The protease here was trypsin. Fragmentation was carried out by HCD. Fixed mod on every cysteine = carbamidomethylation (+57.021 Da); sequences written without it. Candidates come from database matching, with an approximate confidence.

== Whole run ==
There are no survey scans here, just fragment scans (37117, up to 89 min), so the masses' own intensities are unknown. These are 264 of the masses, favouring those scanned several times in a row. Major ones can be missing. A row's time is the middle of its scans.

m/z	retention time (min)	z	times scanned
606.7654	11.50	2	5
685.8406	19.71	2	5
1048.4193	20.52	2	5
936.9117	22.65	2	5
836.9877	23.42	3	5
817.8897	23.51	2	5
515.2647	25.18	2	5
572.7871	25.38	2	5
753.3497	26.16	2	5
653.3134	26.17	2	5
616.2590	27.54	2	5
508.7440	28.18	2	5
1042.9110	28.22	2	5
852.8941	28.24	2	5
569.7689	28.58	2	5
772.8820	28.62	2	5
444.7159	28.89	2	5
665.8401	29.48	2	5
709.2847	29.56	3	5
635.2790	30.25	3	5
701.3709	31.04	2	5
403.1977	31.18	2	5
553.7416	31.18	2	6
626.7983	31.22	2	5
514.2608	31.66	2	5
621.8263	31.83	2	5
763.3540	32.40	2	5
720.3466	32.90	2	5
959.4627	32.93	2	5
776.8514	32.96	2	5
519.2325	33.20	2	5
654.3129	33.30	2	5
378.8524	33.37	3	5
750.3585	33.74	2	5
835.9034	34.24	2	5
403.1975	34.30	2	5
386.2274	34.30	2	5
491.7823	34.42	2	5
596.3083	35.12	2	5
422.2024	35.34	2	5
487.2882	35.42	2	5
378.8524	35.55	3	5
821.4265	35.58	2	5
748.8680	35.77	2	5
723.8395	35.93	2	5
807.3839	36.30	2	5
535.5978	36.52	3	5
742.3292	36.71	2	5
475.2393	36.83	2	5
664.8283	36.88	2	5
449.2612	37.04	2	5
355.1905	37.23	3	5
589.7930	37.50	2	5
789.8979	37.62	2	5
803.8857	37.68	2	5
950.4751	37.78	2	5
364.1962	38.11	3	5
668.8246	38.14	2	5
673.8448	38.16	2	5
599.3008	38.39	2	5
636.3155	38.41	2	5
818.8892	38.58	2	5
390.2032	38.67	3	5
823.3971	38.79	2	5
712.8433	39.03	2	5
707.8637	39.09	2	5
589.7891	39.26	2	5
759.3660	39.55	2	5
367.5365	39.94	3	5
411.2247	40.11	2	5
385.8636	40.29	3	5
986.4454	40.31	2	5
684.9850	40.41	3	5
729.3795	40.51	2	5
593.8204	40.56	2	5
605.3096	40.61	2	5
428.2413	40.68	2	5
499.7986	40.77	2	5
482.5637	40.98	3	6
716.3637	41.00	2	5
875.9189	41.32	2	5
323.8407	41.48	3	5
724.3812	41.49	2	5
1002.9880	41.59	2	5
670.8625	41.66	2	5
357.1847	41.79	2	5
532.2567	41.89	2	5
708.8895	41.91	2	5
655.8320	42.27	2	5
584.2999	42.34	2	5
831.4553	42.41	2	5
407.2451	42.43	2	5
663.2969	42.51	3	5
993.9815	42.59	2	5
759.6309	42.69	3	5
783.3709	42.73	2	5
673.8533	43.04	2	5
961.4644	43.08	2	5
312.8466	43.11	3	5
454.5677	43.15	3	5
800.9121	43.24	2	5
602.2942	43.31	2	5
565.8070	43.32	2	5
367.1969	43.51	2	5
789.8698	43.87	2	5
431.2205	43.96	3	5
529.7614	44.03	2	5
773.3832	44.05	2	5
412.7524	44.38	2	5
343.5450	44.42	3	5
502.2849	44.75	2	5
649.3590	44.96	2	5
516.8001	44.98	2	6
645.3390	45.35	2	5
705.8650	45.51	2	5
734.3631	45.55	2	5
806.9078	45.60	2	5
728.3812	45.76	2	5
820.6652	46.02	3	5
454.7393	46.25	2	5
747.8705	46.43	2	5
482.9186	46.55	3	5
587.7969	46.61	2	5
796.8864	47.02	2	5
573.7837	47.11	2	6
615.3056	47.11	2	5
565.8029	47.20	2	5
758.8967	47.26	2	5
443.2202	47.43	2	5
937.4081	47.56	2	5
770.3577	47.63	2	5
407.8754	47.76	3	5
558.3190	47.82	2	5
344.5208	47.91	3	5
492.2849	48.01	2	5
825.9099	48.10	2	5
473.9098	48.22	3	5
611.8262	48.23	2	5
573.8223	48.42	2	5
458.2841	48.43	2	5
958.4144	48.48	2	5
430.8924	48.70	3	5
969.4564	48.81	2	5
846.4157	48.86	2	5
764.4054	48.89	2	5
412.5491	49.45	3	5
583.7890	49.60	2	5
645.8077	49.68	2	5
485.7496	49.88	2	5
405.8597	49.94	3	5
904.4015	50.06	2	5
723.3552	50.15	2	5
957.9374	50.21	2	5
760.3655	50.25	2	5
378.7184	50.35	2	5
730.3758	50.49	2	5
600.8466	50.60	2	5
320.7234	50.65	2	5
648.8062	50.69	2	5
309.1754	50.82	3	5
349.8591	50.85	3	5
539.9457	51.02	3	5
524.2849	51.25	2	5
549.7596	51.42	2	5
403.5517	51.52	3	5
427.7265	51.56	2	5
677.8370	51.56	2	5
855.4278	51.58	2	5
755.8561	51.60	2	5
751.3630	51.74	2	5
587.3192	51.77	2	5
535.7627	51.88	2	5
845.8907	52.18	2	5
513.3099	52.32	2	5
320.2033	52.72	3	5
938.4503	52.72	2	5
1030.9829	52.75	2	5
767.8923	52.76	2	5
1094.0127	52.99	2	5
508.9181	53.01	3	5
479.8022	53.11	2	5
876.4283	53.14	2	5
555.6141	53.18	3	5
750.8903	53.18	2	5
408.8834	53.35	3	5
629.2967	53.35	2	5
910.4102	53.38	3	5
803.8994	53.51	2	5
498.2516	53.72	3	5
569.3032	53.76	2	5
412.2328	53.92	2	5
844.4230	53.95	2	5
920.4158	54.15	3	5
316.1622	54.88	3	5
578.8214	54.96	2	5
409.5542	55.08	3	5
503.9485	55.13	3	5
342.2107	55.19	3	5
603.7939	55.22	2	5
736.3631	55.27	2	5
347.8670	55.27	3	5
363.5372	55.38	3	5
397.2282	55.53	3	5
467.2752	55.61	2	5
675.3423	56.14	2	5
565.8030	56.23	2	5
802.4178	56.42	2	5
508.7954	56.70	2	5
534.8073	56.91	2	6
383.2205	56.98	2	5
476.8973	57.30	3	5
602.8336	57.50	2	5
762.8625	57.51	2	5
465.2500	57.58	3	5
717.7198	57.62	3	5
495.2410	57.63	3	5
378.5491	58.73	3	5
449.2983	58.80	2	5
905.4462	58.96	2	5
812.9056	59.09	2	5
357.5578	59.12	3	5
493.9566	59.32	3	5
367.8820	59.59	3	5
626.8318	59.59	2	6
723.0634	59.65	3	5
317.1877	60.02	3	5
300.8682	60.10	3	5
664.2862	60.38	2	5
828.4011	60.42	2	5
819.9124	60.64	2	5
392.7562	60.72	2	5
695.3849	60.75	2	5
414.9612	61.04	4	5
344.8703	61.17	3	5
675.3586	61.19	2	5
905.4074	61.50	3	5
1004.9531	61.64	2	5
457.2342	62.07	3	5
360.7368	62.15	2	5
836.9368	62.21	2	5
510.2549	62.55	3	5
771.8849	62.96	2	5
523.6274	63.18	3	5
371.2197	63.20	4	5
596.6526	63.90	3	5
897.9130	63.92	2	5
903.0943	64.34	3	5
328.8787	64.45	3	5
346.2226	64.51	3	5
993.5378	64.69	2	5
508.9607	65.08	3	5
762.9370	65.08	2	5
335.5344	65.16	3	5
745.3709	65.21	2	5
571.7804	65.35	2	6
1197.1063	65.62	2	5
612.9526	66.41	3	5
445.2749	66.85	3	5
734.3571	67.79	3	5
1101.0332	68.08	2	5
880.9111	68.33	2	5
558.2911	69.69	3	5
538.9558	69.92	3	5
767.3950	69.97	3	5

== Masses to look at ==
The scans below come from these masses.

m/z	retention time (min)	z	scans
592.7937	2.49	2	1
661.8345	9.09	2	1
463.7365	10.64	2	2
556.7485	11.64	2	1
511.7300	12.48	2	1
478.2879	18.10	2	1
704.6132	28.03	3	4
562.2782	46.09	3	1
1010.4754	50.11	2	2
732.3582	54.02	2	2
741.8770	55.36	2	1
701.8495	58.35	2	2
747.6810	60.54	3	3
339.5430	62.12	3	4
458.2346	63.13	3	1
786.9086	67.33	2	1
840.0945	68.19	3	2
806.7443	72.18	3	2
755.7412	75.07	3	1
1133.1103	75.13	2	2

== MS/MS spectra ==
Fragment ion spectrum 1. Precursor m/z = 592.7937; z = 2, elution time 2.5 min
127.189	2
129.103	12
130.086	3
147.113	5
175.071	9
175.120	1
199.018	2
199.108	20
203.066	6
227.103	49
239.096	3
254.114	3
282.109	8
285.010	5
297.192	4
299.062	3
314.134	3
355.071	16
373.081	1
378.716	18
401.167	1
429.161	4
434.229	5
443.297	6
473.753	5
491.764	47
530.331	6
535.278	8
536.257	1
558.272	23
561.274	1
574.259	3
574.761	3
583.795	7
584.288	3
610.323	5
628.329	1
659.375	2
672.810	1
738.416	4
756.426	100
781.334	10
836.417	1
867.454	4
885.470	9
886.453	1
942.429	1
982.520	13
Marked peaks: 147.113 -> y1 +K, 443.297 -> y4 +PAK, 530.331 -> y5 +S, 659.375 -> y6 +E, 756.426 -> y7 +P, 378.716 -> y7^2, 885.470 -> y8 +E, 982.520 -> y9 +P, 491.764 -> y9^2, 535.278 -> y10^2 +S, 203.066 -> b2 +DS, 429.161 -> b4 +PE, 129.103 -> y1-18, 130.086 -> y1-17, 738.416 -> y7-18, 867.454 -> y8-18, 434.229 -> y8-18^2, 282.109 -> b3-18, 175.071 -> a2, 401.167 -> a4, 199.108 -> internal PE-28, 227.103 -> internal PE, 297.192 -> internal PAK, 314.134 -> internal SPE, 610.323 -> internal PESPAK
Candidate: DSPEPESPAKK - near certain, 99%

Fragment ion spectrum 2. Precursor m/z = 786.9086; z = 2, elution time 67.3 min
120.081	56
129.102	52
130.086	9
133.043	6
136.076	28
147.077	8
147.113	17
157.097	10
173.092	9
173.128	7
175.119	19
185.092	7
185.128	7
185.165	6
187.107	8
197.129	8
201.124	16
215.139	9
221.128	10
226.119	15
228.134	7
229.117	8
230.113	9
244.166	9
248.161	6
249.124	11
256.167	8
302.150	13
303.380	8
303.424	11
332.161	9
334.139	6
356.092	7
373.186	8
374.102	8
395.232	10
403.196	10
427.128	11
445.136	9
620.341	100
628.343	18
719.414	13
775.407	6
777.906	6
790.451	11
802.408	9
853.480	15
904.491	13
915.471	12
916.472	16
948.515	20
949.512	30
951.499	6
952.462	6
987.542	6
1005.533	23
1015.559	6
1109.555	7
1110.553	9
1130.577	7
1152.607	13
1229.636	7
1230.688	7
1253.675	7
Marked peaks: 248.161 -> y2 +KT, 395.232 -> y3 +F, 620.341 -> y5 +PQ, 719.414 -> y6 +V, 790.451 -> y7 +A, 904.491 -> y8 +N, 1005.533 -> y9 +T, 1152.607 -> y10 +F, 1253.675 -> y11 +T, 173.092 -> b2 +AT, 987.542 -> y9-18, 302.150 -> b3-18, 403.196 -> b4-18, 777.906 -> parent-18^2, 373.186 -> internal PQF, 120.081 -> imm F
Candidate: ATFTFTNAVPQFKT - near certain, 99%

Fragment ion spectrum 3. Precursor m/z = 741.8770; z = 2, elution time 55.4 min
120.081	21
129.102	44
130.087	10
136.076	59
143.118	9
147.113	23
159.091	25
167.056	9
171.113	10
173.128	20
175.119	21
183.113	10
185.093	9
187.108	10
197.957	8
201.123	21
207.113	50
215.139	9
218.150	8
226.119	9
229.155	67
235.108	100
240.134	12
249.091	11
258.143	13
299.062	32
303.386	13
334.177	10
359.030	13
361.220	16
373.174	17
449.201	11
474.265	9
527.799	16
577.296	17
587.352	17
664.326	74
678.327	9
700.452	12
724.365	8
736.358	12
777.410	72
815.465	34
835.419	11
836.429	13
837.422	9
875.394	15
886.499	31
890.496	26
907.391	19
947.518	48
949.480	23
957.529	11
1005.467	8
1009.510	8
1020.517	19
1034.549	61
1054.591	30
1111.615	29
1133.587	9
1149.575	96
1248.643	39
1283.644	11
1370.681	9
Marked peaks: 175.119 -> y1 +R, 361.220 -> y3 +VS, 577.296 -> y5 +TD, 664.326 -> y6 +S, 777.410 -> y7 +L, 890.496 -> y8 +L, 947.518 -> y9 +G, 474.265 -> y9^2, 1034.549 -> y10 +S, 1149.575 -> y11 +D, 1248.643 -> y12 +V, 235.108 -> b2 +YA, 334.177 -> b3 +V, 449.201 -> b4 +D, 207.113 -> a2, 143.118 -> internal AV-28, 171.113 -> internal AV, 173.128 -> internal LS-28, 183.113 -> internal LS-18, 187.108 -> internal VS, 201.123 -> internal LS, 240.134 -> internal SGL-18, 258.143 -> internal SGL, 373.174 -> internal AVDS, 136.076 -> imm Y
Candidate: YAVDSGLLSTDVSR - near certain, 99%

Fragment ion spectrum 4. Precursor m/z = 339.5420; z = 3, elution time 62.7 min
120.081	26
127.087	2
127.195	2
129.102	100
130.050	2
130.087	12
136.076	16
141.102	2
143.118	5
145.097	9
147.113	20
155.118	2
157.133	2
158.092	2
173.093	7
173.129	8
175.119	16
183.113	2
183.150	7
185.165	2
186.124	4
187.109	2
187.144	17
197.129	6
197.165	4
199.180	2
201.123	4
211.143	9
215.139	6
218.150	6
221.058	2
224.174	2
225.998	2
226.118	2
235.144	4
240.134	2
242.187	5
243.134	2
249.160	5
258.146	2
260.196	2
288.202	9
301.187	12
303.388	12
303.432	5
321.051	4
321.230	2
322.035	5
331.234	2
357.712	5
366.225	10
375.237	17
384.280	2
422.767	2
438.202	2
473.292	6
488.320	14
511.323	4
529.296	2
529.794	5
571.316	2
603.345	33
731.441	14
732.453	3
Marked peaks: 175.119 -> y1 +R, 288.202 -> y2 +L, 375.237 -> y3 +S, 488.320 -> y4 +I, 603.345 -> y5 +D, 731.441 -> y6 +K, 366.225 -> y6^2, 422.767 -> y7^2 +L, 473.292 -> y8^2 +T, 173.093 -> b2 +AT, 529.296 -> b5 +LKD, 158.092 -> y1-17, 357.712 -> y6-17^2, 145.097 -> a2
Candidate: ATLKDISLR - very likely, 95%

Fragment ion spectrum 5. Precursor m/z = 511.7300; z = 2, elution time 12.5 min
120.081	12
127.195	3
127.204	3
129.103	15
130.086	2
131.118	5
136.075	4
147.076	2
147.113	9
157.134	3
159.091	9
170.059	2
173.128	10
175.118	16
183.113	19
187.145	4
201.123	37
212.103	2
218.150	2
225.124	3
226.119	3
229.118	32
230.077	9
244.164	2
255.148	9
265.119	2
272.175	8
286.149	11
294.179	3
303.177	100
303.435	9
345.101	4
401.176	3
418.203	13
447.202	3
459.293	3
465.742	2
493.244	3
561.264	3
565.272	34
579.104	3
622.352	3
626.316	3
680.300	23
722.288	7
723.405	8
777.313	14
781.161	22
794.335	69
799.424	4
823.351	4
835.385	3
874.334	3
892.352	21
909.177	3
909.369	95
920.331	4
Marked peaks: 175.118 -> y1 +R, 303.177 -> y2 +Q, 418.203 -> y3 +D, 565.272 -> y4 +F, 680.300 -> y5 +D, 794.335 -> y6 +N, 909.369 -> y7 +D, 229.118 -> b2 +ID, 286.149 -> y2-17, 401.176 -> y3-17, 777.313 -> y6-17, 201.123 -> a2, 230.077 -> internal DN, 345.101 -> internal DND, 120.081 -> imm F
Candidate: IDNDFDQR - near certain, 99%

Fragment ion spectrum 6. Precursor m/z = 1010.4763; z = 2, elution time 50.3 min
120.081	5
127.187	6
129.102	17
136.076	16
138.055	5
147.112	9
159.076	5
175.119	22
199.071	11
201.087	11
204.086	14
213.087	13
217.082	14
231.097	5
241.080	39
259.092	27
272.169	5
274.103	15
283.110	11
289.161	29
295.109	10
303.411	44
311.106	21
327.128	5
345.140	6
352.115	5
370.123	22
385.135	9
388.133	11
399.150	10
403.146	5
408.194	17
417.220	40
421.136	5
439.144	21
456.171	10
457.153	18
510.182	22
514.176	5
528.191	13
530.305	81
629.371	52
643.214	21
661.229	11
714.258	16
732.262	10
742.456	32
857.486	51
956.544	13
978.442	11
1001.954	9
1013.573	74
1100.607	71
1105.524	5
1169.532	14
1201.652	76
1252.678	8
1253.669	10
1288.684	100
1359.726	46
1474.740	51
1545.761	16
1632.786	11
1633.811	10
Marked peaks: 175.119 -> y1 +R, 289.161 -> y2 +N, 417.220 -> y3 +Q, 530.305 -> y4 +L, 629.371 -> y5 +V, 742.456 -> y6 +I, 857.486 -> y7 +D, 956.544 -> y8 +V, 1013.573 -> y9 +G, 1100.607 -> y10 +S, 1201.652 -> y11 +T, 1288.684 -> y12 +S, 1359.726 -> y13 +A, 1474.740 -> y14 +D, 259.092 -> b2 +EE, 388.133 -> b3 +E, 661.229 -> b6 +SAD, 732.262 -> b7 +A, 241.080 -> b2-18, 370.123 -> b3-18, 457.153 -> b4-18, 528.191 -> b5-18, 643.214 -> b6-18, 714.258 -> b7-18, 231.097 -> a2, 1001.954 -> parent-17^2, 159.076 -> internal SA, 199.071 -> internal ES-18, 217.082 -> internal ES, 274.103 -> internal SAD, 345.140 -> internal SADA, 403.146 -> internal ESAD
Candidate: EEESADASTSGVDIVLQNR - near certain, 99%

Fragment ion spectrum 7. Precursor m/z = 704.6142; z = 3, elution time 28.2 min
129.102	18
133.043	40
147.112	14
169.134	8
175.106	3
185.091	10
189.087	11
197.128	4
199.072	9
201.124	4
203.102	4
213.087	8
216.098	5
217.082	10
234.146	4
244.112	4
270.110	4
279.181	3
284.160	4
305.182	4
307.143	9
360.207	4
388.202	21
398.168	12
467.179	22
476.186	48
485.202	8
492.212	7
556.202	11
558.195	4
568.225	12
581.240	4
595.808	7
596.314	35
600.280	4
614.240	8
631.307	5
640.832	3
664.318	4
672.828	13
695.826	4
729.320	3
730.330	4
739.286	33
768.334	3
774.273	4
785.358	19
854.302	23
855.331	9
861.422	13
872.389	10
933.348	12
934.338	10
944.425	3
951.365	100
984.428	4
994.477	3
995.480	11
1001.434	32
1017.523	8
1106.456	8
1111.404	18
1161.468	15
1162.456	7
Marked peaks: none made
Candidate: no reliable match

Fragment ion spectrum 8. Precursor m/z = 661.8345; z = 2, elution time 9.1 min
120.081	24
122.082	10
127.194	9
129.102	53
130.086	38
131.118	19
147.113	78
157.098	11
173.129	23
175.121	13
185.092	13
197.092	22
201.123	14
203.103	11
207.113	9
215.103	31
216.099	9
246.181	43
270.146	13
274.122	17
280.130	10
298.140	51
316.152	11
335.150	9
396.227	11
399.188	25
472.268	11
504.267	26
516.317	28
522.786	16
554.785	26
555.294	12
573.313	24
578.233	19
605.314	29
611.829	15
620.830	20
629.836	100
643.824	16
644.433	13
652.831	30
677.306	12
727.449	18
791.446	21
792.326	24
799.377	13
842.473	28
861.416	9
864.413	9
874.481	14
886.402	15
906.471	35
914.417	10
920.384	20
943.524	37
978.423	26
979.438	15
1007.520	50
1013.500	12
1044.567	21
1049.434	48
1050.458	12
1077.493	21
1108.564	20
Marked peaks: 147.113 -> y1 +K, 246.181 -> y2 +V, 516.317 -> y5 +GNV, 791.446 -> y7 +M(ox)K, 396.227 -> y7^2, 906.471 -> y8 +D, 1007.520 -> y9 +T, 504.267 -> y9^2, 1108.564 -> y10 +T, 554.785 -> y10^2, 605.314 -> y11^2 +T, 215.103 -> b2 +(ac)-AT, 316.152 -> b3 +T, 978.423 -> b9, 1077.493 -> b10 +V, 129.102 -> y1-18, 130.086 -> y1-17, 727.449 -> y7-64, 842.473 -> y8-64, 943.524 -> y9-64, 472.268 -> y9-64^2, 1044.567 -> y10-64, 522.786 -> y10-64^2, 573.313 -> y11-64^2, 197.092 -> b2-18, 298.140 -> b3-18, 399.188 -> b4-18, 914.417 -> b9-64, 629.836 -> parent-64^2, 652.831 -> parent-18^2, 185.092 -> internal TT-18, 203.103 -> internal TT
Candidate: (ac)-ATTTDM(ox)KGNVVK - near certain, 99%

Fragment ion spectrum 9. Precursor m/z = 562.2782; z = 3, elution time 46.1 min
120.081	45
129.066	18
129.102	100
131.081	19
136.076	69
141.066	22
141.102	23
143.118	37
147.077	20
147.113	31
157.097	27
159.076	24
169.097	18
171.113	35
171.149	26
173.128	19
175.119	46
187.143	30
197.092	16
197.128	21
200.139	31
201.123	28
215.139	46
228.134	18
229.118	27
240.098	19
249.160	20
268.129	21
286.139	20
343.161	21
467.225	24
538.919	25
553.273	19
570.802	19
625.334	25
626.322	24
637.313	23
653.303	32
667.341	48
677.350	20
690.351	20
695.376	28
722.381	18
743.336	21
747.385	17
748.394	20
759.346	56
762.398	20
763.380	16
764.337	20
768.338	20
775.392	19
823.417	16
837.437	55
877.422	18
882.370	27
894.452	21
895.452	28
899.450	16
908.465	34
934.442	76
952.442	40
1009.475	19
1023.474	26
Marked peaks: 175.119 -> y1 +R, 762.398 -> y6, 899.450 -> y7 +H, 570.802 -> y9^2 +IQ, 763.380 -> y12^2 +EQQ, 159.076 -> b2 +GT, 626.322 -> y10-17^2, 690.351 -> y11-17^2, 141.066 -> b2-18, 131.081 -> a2
Candidate: GTEQQIQHAQQM(ox)IR with an M+1 precursor - toss-up, 60%

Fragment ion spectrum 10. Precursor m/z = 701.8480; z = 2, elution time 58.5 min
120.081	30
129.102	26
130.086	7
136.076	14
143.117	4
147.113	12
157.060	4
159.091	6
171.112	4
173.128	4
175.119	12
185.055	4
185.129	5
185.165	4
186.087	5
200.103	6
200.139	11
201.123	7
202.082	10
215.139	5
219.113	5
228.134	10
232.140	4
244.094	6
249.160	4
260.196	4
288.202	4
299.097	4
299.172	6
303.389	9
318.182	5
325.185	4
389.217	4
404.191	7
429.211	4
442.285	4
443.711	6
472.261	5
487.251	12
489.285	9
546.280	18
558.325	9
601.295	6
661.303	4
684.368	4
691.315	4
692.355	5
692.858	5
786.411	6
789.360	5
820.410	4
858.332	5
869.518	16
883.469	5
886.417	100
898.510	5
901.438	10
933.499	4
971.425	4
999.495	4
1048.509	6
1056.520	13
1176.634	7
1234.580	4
Marked peaks: 175.119 -> y1 +R, 232.140 -> y2 +G, 546.280 -> y5 +GAW, 661.303 -> y6 +D, 789.360 -> y8 +GA, 886.417 -> y9 +P, 443.711 -> y9^2, 999.495 -> y10 +L, 1056.520 -> y11 +G, 219.113 -> b2 +FA, 404.191 -> b4 +QG, 244.094 -> internal GAD, 299.172 -> internal QGL, 325.185 -> internal GLPG, 120.081 -> imm F, 159.091 -> imm W
Candidate: FAQGLPGADGAWGR - near certain, 99%
Probably co-isolated: SNNCM(ox)VM(ox)WFDGKNPNEK (3+), giving 147.113 -> y1, 202.082 -> b2, 487.251 -> y4, 601.295 -> y5, 786.411 -> y7, 901.438 -> y8, 1048.509 -> y9, 1234.580 -> y10

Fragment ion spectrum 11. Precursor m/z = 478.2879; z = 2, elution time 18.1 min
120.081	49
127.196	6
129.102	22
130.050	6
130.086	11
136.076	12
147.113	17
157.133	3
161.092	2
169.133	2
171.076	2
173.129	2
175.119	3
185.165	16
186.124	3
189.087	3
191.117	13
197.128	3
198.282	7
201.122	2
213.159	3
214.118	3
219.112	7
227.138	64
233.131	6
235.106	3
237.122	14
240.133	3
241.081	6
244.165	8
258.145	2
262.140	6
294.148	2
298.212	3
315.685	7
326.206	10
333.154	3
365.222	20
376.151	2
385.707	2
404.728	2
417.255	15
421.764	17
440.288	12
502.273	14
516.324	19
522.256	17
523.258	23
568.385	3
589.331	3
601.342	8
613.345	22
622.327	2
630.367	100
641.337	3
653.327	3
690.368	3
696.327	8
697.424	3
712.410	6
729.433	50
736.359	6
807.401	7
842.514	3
Marked peaks: 147.113 -> y1 +K, 417.255 -> y3 +NR, 516.324 -> y4 +V, 630.367 -> y5 +N, 315.685 -> y5^2, 729.433 -> y6 +V, 365.222 -> y6^2, 842.514 -> y7 +L, 421.764 -> y7^2, 227.138 -> b2 +(ac)-AL, 326.206 -> b3 +V, 129.102 -> y1-18, 130.086 -> y1-17, 613.345 -> y5-17, 712.410 -> y6-17, 298.212 -> a3, 185.165 -> internal LV-28, 186.124 -> internal VN-28, 213.159 -> internal LV, 214.118 -> internal VN
Candidate: (ac)-ALVNVNRK - near certain, 99%

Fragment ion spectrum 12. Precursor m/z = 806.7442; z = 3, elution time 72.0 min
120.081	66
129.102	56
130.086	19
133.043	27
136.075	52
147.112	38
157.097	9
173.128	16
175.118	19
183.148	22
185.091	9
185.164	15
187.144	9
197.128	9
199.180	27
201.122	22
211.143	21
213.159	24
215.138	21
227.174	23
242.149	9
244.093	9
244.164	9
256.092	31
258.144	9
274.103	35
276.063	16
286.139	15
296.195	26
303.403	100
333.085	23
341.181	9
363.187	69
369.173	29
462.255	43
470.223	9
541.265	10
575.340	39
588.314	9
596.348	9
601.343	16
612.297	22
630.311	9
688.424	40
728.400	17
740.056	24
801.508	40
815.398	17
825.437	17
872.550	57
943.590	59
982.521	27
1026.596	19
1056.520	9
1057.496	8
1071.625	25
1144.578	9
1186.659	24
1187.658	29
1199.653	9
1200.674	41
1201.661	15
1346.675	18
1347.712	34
Marked peaks: 147.112 -> y1 +K, 363.187 -> y3 +SE, 462.255 -> y4 +V, 575.340 -> y5 +L, 688.424 -> y6 +I, 801.508 -> y7 +L, 872.550 -> y8 +A, 943.590 -> y9 +A, 1071.625 -> y11 +GA, 1186.659 -> y12 +D, 1346.675 -> y13 +C, 274.103 -> b3 +DGT, 630.311 -> b7, 815.398 -> b9 +NA, 129.102 -> y1-18, 130.086 -> y1-17, 258.144 -> y2-18, 256.092 -> b3-18, 369.173 -> b4-18, 470.223 -> b5-18, 541.265 -> b6-18, 612.297 -> b7-18, 185.164 -> internal LV-28, 187.144 -> internal TI-28, 197.128 -> internal TI-18, 199.180 -> internal LI-28, 213.159 -> internal LV, 215.138 -> internal TI, 227.174 -> internal LI, 244.093 -> internal DGA, 276.063 -> internal CD, 333.085 -> internal CDG, 133.043 -> imm C(cam), 1187.658 -> y12 13C
Candidate: DGTITAANASGICDGAAALILVSEK - near certain, 99%

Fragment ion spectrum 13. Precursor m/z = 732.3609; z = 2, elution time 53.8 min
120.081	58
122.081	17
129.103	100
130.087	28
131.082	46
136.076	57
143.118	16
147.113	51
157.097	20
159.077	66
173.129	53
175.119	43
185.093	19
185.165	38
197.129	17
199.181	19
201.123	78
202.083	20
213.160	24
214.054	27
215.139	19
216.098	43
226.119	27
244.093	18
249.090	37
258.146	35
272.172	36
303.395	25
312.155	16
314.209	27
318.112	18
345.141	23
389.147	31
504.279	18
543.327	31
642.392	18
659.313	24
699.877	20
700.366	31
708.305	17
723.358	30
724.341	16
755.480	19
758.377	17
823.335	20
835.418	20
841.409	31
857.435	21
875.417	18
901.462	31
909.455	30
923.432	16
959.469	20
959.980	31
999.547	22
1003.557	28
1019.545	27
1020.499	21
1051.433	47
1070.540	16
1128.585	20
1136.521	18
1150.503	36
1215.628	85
Marked peaks: 175.119 -> y1 +R, 272.172 -> y2 +P, 543.327 -> y5 +SAI, 642.392 -> y6 +V, 755.480 -> y7 +L, 999.547 -> y9 +DE, 1128.585 -> y10 +E, 1215.628 -> y11 +S, 249.090 -> b2 +TM(ox), 185.093 -> b2-64, 318.112 -> b3-18, 723.358 -> parent-18^2
Candidate: TM(ox)SEDELVSAIPR - very likely, 90%

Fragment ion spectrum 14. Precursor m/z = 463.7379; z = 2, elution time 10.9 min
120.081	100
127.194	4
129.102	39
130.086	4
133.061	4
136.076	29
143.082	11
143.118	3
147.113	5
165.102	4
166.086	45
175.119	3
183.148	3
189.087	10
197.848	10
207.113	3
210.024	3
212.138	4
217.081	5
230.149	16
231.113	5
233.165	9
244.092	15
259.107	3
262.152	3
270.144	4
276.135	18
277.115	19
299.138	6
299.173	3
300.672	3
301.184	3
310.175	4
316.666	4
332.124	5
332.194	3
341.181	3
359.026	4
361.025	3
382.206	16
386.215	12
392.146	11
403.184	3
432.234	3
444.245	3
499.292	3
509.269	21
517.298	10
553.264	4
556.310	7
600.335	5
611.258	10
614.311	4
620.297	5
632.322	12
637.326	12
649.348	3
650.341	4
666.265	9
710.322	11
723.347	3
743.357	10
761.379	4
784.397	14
Marked peaks: 147.113 -> y1 +K, 310.175 -> y2 +Y, 509.269 -> y4 +AQ, 637.326 -> y5 +Q, 784.397 -> y6 +F, 143.082 -> b2 +AA, 129.102 -> y1-18, 130.086 -> y1-17, 620.297 -> y5-17, 262.152 -> a3, 120.081 -> imm F, 136.076 -> imm Y
Candidate: AAFQAQYK - likely, 75%

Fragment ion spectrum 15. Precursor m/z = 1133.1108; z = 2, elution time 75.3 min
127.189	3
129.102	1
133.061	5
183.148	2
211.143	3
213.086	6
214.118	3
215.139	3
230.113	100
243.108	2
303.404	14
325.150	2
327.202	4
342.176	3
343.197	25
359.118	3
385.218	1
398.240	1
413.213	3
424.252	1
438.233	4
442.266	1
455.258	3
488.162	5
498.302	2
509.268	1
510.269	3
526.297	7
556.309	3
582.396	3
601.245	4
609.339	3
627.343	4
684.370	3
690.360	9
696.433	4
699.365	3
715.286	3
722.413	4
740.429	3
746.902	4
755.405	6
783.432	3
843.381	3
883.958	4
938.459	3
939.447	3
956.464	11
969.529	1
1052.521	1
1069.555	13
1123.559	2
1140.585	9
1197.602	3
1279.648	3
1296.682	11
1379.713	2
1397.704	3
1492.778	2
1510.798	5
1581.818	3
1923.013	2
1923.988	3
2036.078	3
Marked peaks: 133.061 -> y1 +N, 230.113 -> y2 +P, 343.197 -> y3 +L, 442.266 -> y4 +V, 556.309 -> y6 +GG, 684.370 -> y7 +Q, 755.405 -> y8 +A, 969.529 -> y10 +TI, 359.118 -> b3 +NDE, 488.162 -> b4 +E, 601.245 -> b5 +L, 715.286 -> b6 +N, 843.381 -> b7 +K, 956.464 -> b8 +L, 1069.555 -> b9 +L, 1140.585 -> b10 +A, 1197.602 -> b11 +G, 1296.682 -> b12 +V, 1397.704 -> b13 +T, 699.365 -> b13^2, 1510.798 -> b14 +I, 1581.818 -> b15 +A, 883.958 -> b17^2 +QG, 1923.013 -> b19 +GV, 2036.078 -> b20 +L, 213.086 -> y2-17, 424.252 -> y4-18, 938.459 -> b8-18, 939.447 -> b8-17, 1052.521 -> b9-17, 1123.559 -> b10-17, 1279.648 -> b12-17, 1379.713 -> b13-18, 690.360 -> b13-18^2, 1492.778 -> b14-18, 746.902 -> b14-18^2, 183.148 -> internal LP-28, 211.143 -> internal LP, 214.118 -> internal GGV, 215.139 -> internal TI, 243.108 -> internal QGG, 327.202 -> internal GGVL, 342.176 -> internal QGGV
Candidate: NDEELNKLLAGVTIAQGGVLPN - near certain, 99%

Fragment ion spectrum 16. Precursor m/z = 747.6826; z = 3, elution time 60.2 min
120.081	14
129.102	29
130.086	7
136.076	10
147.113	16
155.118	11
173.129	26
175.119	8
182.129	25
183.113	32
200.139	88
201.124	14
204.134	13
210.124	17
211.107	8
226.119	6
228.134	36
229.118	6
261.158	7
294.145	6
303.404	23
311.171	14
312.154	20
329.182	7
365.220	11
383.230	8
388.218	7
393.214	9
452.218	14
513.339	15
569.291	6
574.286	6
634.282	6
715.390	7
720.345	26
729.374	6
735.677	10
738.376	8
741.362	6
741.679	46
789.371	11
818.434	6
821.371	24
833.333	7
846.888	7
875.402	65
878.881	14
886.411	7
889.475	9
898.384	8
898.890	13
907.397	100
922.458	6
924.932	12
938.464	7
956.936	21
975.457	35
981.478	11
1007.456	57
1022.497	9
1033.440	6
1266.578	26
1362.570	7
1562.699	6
Marked peaks: 147.113 -> y1 +K, 204.134 -> y2 +G, 452.218 -> y4 +M(ox)T, 981.478 -> y9, 569.291 -> y10^2 +R, 741.362 -> y13^2 +NTE, 821.371 -> y14^2 +C, 878.881 -> y15^2 +D, 907.397 -> y16^2 +G, 956.936 -> y17^2 +V, 1007.456 -> y18^2 +T, 228.134 -> b2 +QV, 329.182 -> b3 +T, 129.102 -> y1-18, 130.086 -> y1-17, 388.218 -> y4-64, 789.371 -> y14-64^2, 846.888 -> y15-64^2, 875.402 -> y16-64^2, 898.384 -> y16-18^2, 898.890 -> y16-17^2, 924.932 -> y17-64^2, 975.457 -> y18-64^2, 210.124 -> b2-18, 211.107 -> b2-17, 311.171 -> b3-18, 312.154 -> b3-17, 886.411 -> b16-18^2, 200.139 -> a2, 741.679 -> parent-18^3, 173.129 -> internal VT-28, 183.113 -> internal VT-18, 201.124 -> internal VT, 229.118 -> internal LD, 261.158 -> internal FL, 120.081 -> imm F
Candidate: QVTVGDCNTERPGFLDM(ox)TGK - near certain, 99%

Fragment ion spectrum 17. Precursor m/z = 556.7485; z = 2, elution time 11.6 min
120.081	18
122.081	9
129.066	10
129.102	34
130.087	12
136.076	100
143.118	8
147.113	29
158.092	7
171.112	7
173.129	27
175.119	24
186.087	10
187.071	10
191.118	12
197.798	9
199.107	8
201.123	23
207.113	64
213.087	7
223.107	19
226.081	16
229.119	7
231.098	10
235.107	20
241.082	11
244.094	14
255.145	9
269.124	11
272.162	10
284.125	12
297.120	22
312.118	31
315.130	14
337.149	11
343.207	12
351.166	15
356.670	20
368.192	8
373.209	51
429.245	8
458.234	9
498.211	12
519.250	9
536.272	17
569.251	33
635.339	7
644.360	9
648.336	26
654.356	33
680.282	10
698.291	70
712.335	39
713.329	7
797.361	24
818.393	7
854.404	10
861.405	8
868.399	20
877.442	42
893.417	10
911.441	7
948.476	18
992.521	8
Marked peaks: 147.113 -> y1 +K, 712.335 -> y6, 356.670 -> y6^2, 854.404 -> y8 +AA, 498.211 -> b5, 129.102 -> y1-18, 130.087 -> y1-17, 648.336 -> y6-64, 241.082 -> b2-18, 312.118 -> b3-18, 231.098 -> a2, 120.081 -> imm F
Candidate: EEAAPSSFM(ox)K - toss-up, 60%

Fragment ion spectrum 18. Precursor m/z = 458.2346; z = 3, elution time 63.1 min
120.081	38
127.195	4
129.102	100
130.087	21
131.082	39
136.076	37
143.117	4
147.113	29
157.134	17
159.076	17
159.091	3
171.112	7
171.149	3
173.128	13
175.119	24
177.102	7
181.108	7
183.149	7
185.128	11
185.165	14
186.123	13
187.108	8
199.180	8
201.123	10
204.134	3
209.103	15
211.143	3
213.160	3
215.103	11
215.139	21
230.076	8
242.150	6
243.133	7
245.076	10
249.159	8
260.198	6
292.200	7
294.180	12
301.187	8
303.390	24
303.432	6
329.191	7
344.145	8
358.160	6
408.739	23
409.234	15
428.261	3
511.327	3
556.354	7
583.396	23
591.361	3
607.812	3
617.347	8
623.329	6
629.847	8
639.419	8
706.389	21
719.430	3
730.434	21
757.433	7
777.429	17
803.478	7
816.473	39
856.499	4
Marked peaks: 147.113 -> y1 +K, 294.180 -> y2 +F, 757.433 -> y6, 856.499 -> y7 +V, 607.812 -> y10^2 +NDE, 159.076 -> b2 +SA, 129.102 -> y1-18, 130.087 -> y1-17, 131.082 -> a2, 120.081 -> imm F
Candidate: SANDEVNHLVFK - very likely, 90%

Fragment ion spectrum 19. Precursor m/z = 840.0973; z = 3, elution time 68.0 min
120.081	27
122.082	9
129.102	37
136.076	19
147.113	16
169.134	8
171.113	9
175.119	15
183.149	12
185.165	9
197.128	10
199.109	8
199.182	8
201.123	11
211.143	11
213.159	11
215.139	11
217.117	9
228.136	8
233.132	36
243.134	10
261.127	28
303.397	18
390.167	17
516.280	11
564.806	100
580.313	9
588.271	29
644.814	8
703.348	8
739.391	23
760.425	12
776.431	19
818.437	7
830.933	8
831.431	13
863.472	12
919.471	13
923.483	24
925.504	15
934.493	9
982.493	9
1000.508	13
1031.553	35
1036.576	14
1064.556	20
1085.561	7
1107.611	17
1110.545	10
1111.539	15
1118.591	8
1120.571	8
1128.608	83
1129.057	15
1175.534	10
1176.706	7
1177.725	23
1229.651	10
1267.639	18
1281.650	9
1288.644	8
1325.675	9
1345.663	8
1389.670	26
Marked peaks: 147.113 -> y1 +K, 580.313 -> y6, 776.431 -> y8 +PV, 863.472 -> y9 +S, 934.493 -> y10 +A, 1031.553 -> y11 +P, 516.280 -> y11^2, 1128.608 -> y12 +P, 564.806 -> y12^2, 1229.651 -> y13 +T, 1064.556 -> y21^2, 261.127 -> b2 +M(ox)L, 390.167 -> b3 +E, 1175.534 -> b10, 588.271 -> b10^2, 644.814 -> b11^2 +I, 1389.670 -> b12 +T, 129.102 -> y1-18, 201.123 -> y2-17, 1120.571 -> y22-17^2, 197.128 -> b2-64, 1111.539 -> b10-64, 1325.675 -> b12-64, 233.132 -> a2, 171.113 -> internal TP-28, 199.109 -> internal TP, 215.139 -> internal IT, 228.136 -> internal LN, 243.134 -> internal LE, 120.081 -> imm F
Candidate: M(ox)LEGEESRLNITPPASPVFGASAK with an M+1 precursor - very likely, 90%

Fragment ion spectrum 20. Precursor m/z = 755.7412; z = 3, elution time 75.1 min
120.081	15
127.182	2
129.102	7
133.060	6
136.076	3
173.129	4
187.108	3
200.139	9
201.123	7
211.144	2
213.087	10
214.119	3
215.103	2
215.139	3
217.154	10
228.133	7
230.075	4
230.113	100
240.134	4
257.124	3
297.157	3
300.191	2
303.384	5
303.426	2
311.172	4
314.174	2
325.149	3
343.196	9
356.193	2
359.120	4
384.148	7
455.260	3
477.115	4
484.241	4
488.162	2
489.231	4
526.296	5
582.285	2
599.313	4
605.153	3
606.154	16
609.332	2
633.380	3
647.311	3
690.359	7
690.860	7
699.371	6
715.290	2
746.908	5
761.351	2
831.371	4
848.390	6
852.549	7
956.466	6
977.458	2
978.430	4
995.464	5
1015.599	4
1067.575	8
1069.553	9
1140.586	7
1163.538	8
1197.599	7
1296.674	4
Same neutral mass as scan 15, in a different charge state and at about the same time. The peaks in common include that scan's b9, b10, b11, b12, b13^2, y1, y2 and y3.
Marked peaks: 133.060 -> y1 +N, 230.113 -> y2 +P, 343.196 -> y3 +L, 230.075 -> b2 +ND, 359.120 -> b3 +E, 488.162 -> b4 +E, 715.290 -> b6 +LN, 956.466 -> b8 +KL, 1069.553 -> b9 +L, 1140.586 -> b10 +A, 1197.599 -> b11 +G, 599.313 -> b11^2, 1296.674 -> b12 +V, 699.371 -> b13^2 +T, 213.087 -> y2-17, 1067.575 -> y21-17^2, 690.359 -> b13-18^2, 690.860 -> b13-17^2, 746.908 -> b14-18^2, 173.129 -> internal VT-28, 200.139 -> internal LN-28, 201.123 -> internal VT, 211.144 -> internal LP, 214.119 -> internal GGV, 215.139 -> internal TI, 228.133 -> internal LN, 257.124 -> internal AQG
Candidate: NDEELNKLLAGVTIAQGGVLPN - near certain, 99%

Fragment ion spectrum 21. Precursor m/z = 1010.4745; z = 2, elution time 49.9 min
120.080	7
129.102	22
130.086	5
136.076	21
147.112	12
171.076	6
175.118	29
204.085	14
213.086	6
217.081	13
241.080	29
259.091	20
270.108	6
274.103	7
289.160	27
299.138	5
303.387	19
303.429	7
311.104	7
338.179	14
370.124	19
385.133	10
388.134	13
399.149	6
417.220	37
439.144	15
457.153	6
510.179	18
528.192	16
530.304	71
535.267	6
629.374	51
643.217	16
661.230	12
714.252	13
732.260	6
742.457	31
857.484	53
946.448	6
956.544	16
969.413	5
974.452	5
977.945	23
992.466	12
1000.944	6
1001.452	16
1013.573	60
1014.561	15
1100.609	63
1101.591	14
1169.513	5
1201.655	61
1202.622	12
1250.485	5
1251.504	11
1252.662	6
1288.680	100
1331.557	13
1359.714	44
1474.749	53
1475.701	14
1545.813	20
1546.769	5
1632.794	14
Same precursor as scan 6 and at about the same time. Recurring here: that scan's y7, y8, y9, y10, y11, y12, y13 and y14.
Marked peaks: 175.118 -> y1 +R, 289.160 -> y2 +N, 417.220 -> y3 +Q, 530.304 -> y4 +L, 629.374 -> y5 +V, 742.457 -> y6 +I, 857.484 -> y7 +D, 956.544 -> y8 +V, 1013.573 -> y9 +G, 1100.609 -> y10 +S, 1201.655 -> y11 +T, 1288.680 -> y12 +S, 1359.714 -> y13 +A, 1474.749 -> y14 +D, 1632.794 -> y16 +SA, 259.091 -> b2 +EE, 388.134 -> b3 +E, 661.230 -> b6 +SAD, 732.260 -> b7 +A, 241.080 -> b2-18, 370.124 -> b3-18, 457.153 -> b4-18, 528.192 -> b5-18, 643.217 -> b6-18, 714.252 -> b7-18, 1001.452 -> parent-18^2, 217.081 -> internal ES, 274.103 -> internal SAD
Candidate: EEESADASTSGVDIVLQNR - near certain, 99%

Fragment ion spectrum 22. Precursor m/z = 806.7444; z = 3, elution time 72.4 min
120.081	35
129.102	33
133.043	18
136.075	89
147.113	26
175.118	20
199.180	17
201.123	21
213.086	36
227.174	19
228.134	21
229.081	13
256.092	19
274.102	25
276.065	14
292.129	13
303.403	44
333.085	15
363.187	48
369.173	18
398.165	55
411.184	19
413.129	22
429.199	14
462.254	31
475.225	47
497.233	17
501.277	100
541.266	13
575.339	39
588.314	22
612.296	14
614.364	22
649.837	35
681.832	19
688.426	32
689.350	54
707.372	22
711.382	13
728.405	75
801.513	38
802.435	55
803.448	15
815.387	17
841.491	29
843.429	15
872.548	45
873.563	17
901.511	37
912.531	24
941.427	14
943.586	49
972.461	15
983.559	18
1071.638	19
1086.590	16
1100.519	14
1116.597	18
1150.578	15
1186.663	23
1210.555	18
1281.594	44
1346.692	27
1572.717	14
Same precursor as scan 12 and at about the same time. The peaks in common include that scan's y5, y6, y7, y8, y9, y11, y12 and y13.
Marked peaks: 147.113 -> y1 +K, 363.187 -> y3 +SE, 462.254 -> y4 +V, 575.339 -> y5 +L, 688.426 -> y6 +I, 801.513 -> y7 +L, 872.548 -> y8 +A, 943.586 -> y9 +A, 1071.638 -> y11 +GA, 1186.663 -> y12 +D, 1346.692 -> y13 +C, 802.435 -> y16^2 +SGI, 274.102 -> b3 +DGT, 815.387 -> b9, 129.102 -> y1-18, 256.092 -> b3-18, 369.173 -> b4-18, 541.266 -> b6-18, 612.296 -> b7-18, 941.427 -> b11-18, 333.085 -> internal CDG, 133.043 -> imm C(cam)
Candidate: DGTITAANASGICDGAAALILVSEK - near certain, 99%

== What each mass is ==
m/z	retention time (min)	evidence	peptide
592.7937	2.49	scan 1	DSPEPESPAKK
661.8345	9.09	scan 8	(ac)-ATTTDM(ox)KGNVVK
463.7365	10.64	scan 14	AAFQAQYK (uncertain)
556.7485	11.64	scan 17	EEAAPSSFM(ox)K (uncertain)
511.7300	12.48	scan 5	IDNDFDQR
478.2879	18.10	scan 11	(ac)-ALVNVNRK
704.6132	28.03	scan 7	unassigned
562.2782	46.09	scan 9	GTEQQIQHAQQM(ox)IR with an M+1 precursor (uncertain)
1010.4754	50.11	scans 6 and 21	EEESADASTSGVDIVLQNR
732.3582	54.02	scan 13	TM(ox)SEDELVSAIPR
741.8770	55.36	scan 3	YAVDSGLLSTDVSR
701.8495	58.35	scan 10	FAQGLPGADGAWGR
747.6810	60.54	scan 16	QVTVGDCNTERPGFLDM(ox)TGK
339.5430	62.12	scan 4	ATLKDISLR
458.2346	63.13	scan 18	SANDEVNHLVFK
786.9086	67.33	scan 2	ATFTFTNAVPQFKT
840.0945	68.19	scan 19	M(ox)LEGEESRLNITPPASPVFGASAK with an M+1 precursor
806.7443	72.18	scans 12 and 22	DGTITAANASGICDGAAALILVSEK
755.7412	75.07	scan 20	NDEELNKLLAGVTIAQGGVLPN
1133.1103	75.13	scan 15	NDEELNKLLAGVTIAQGGVLPN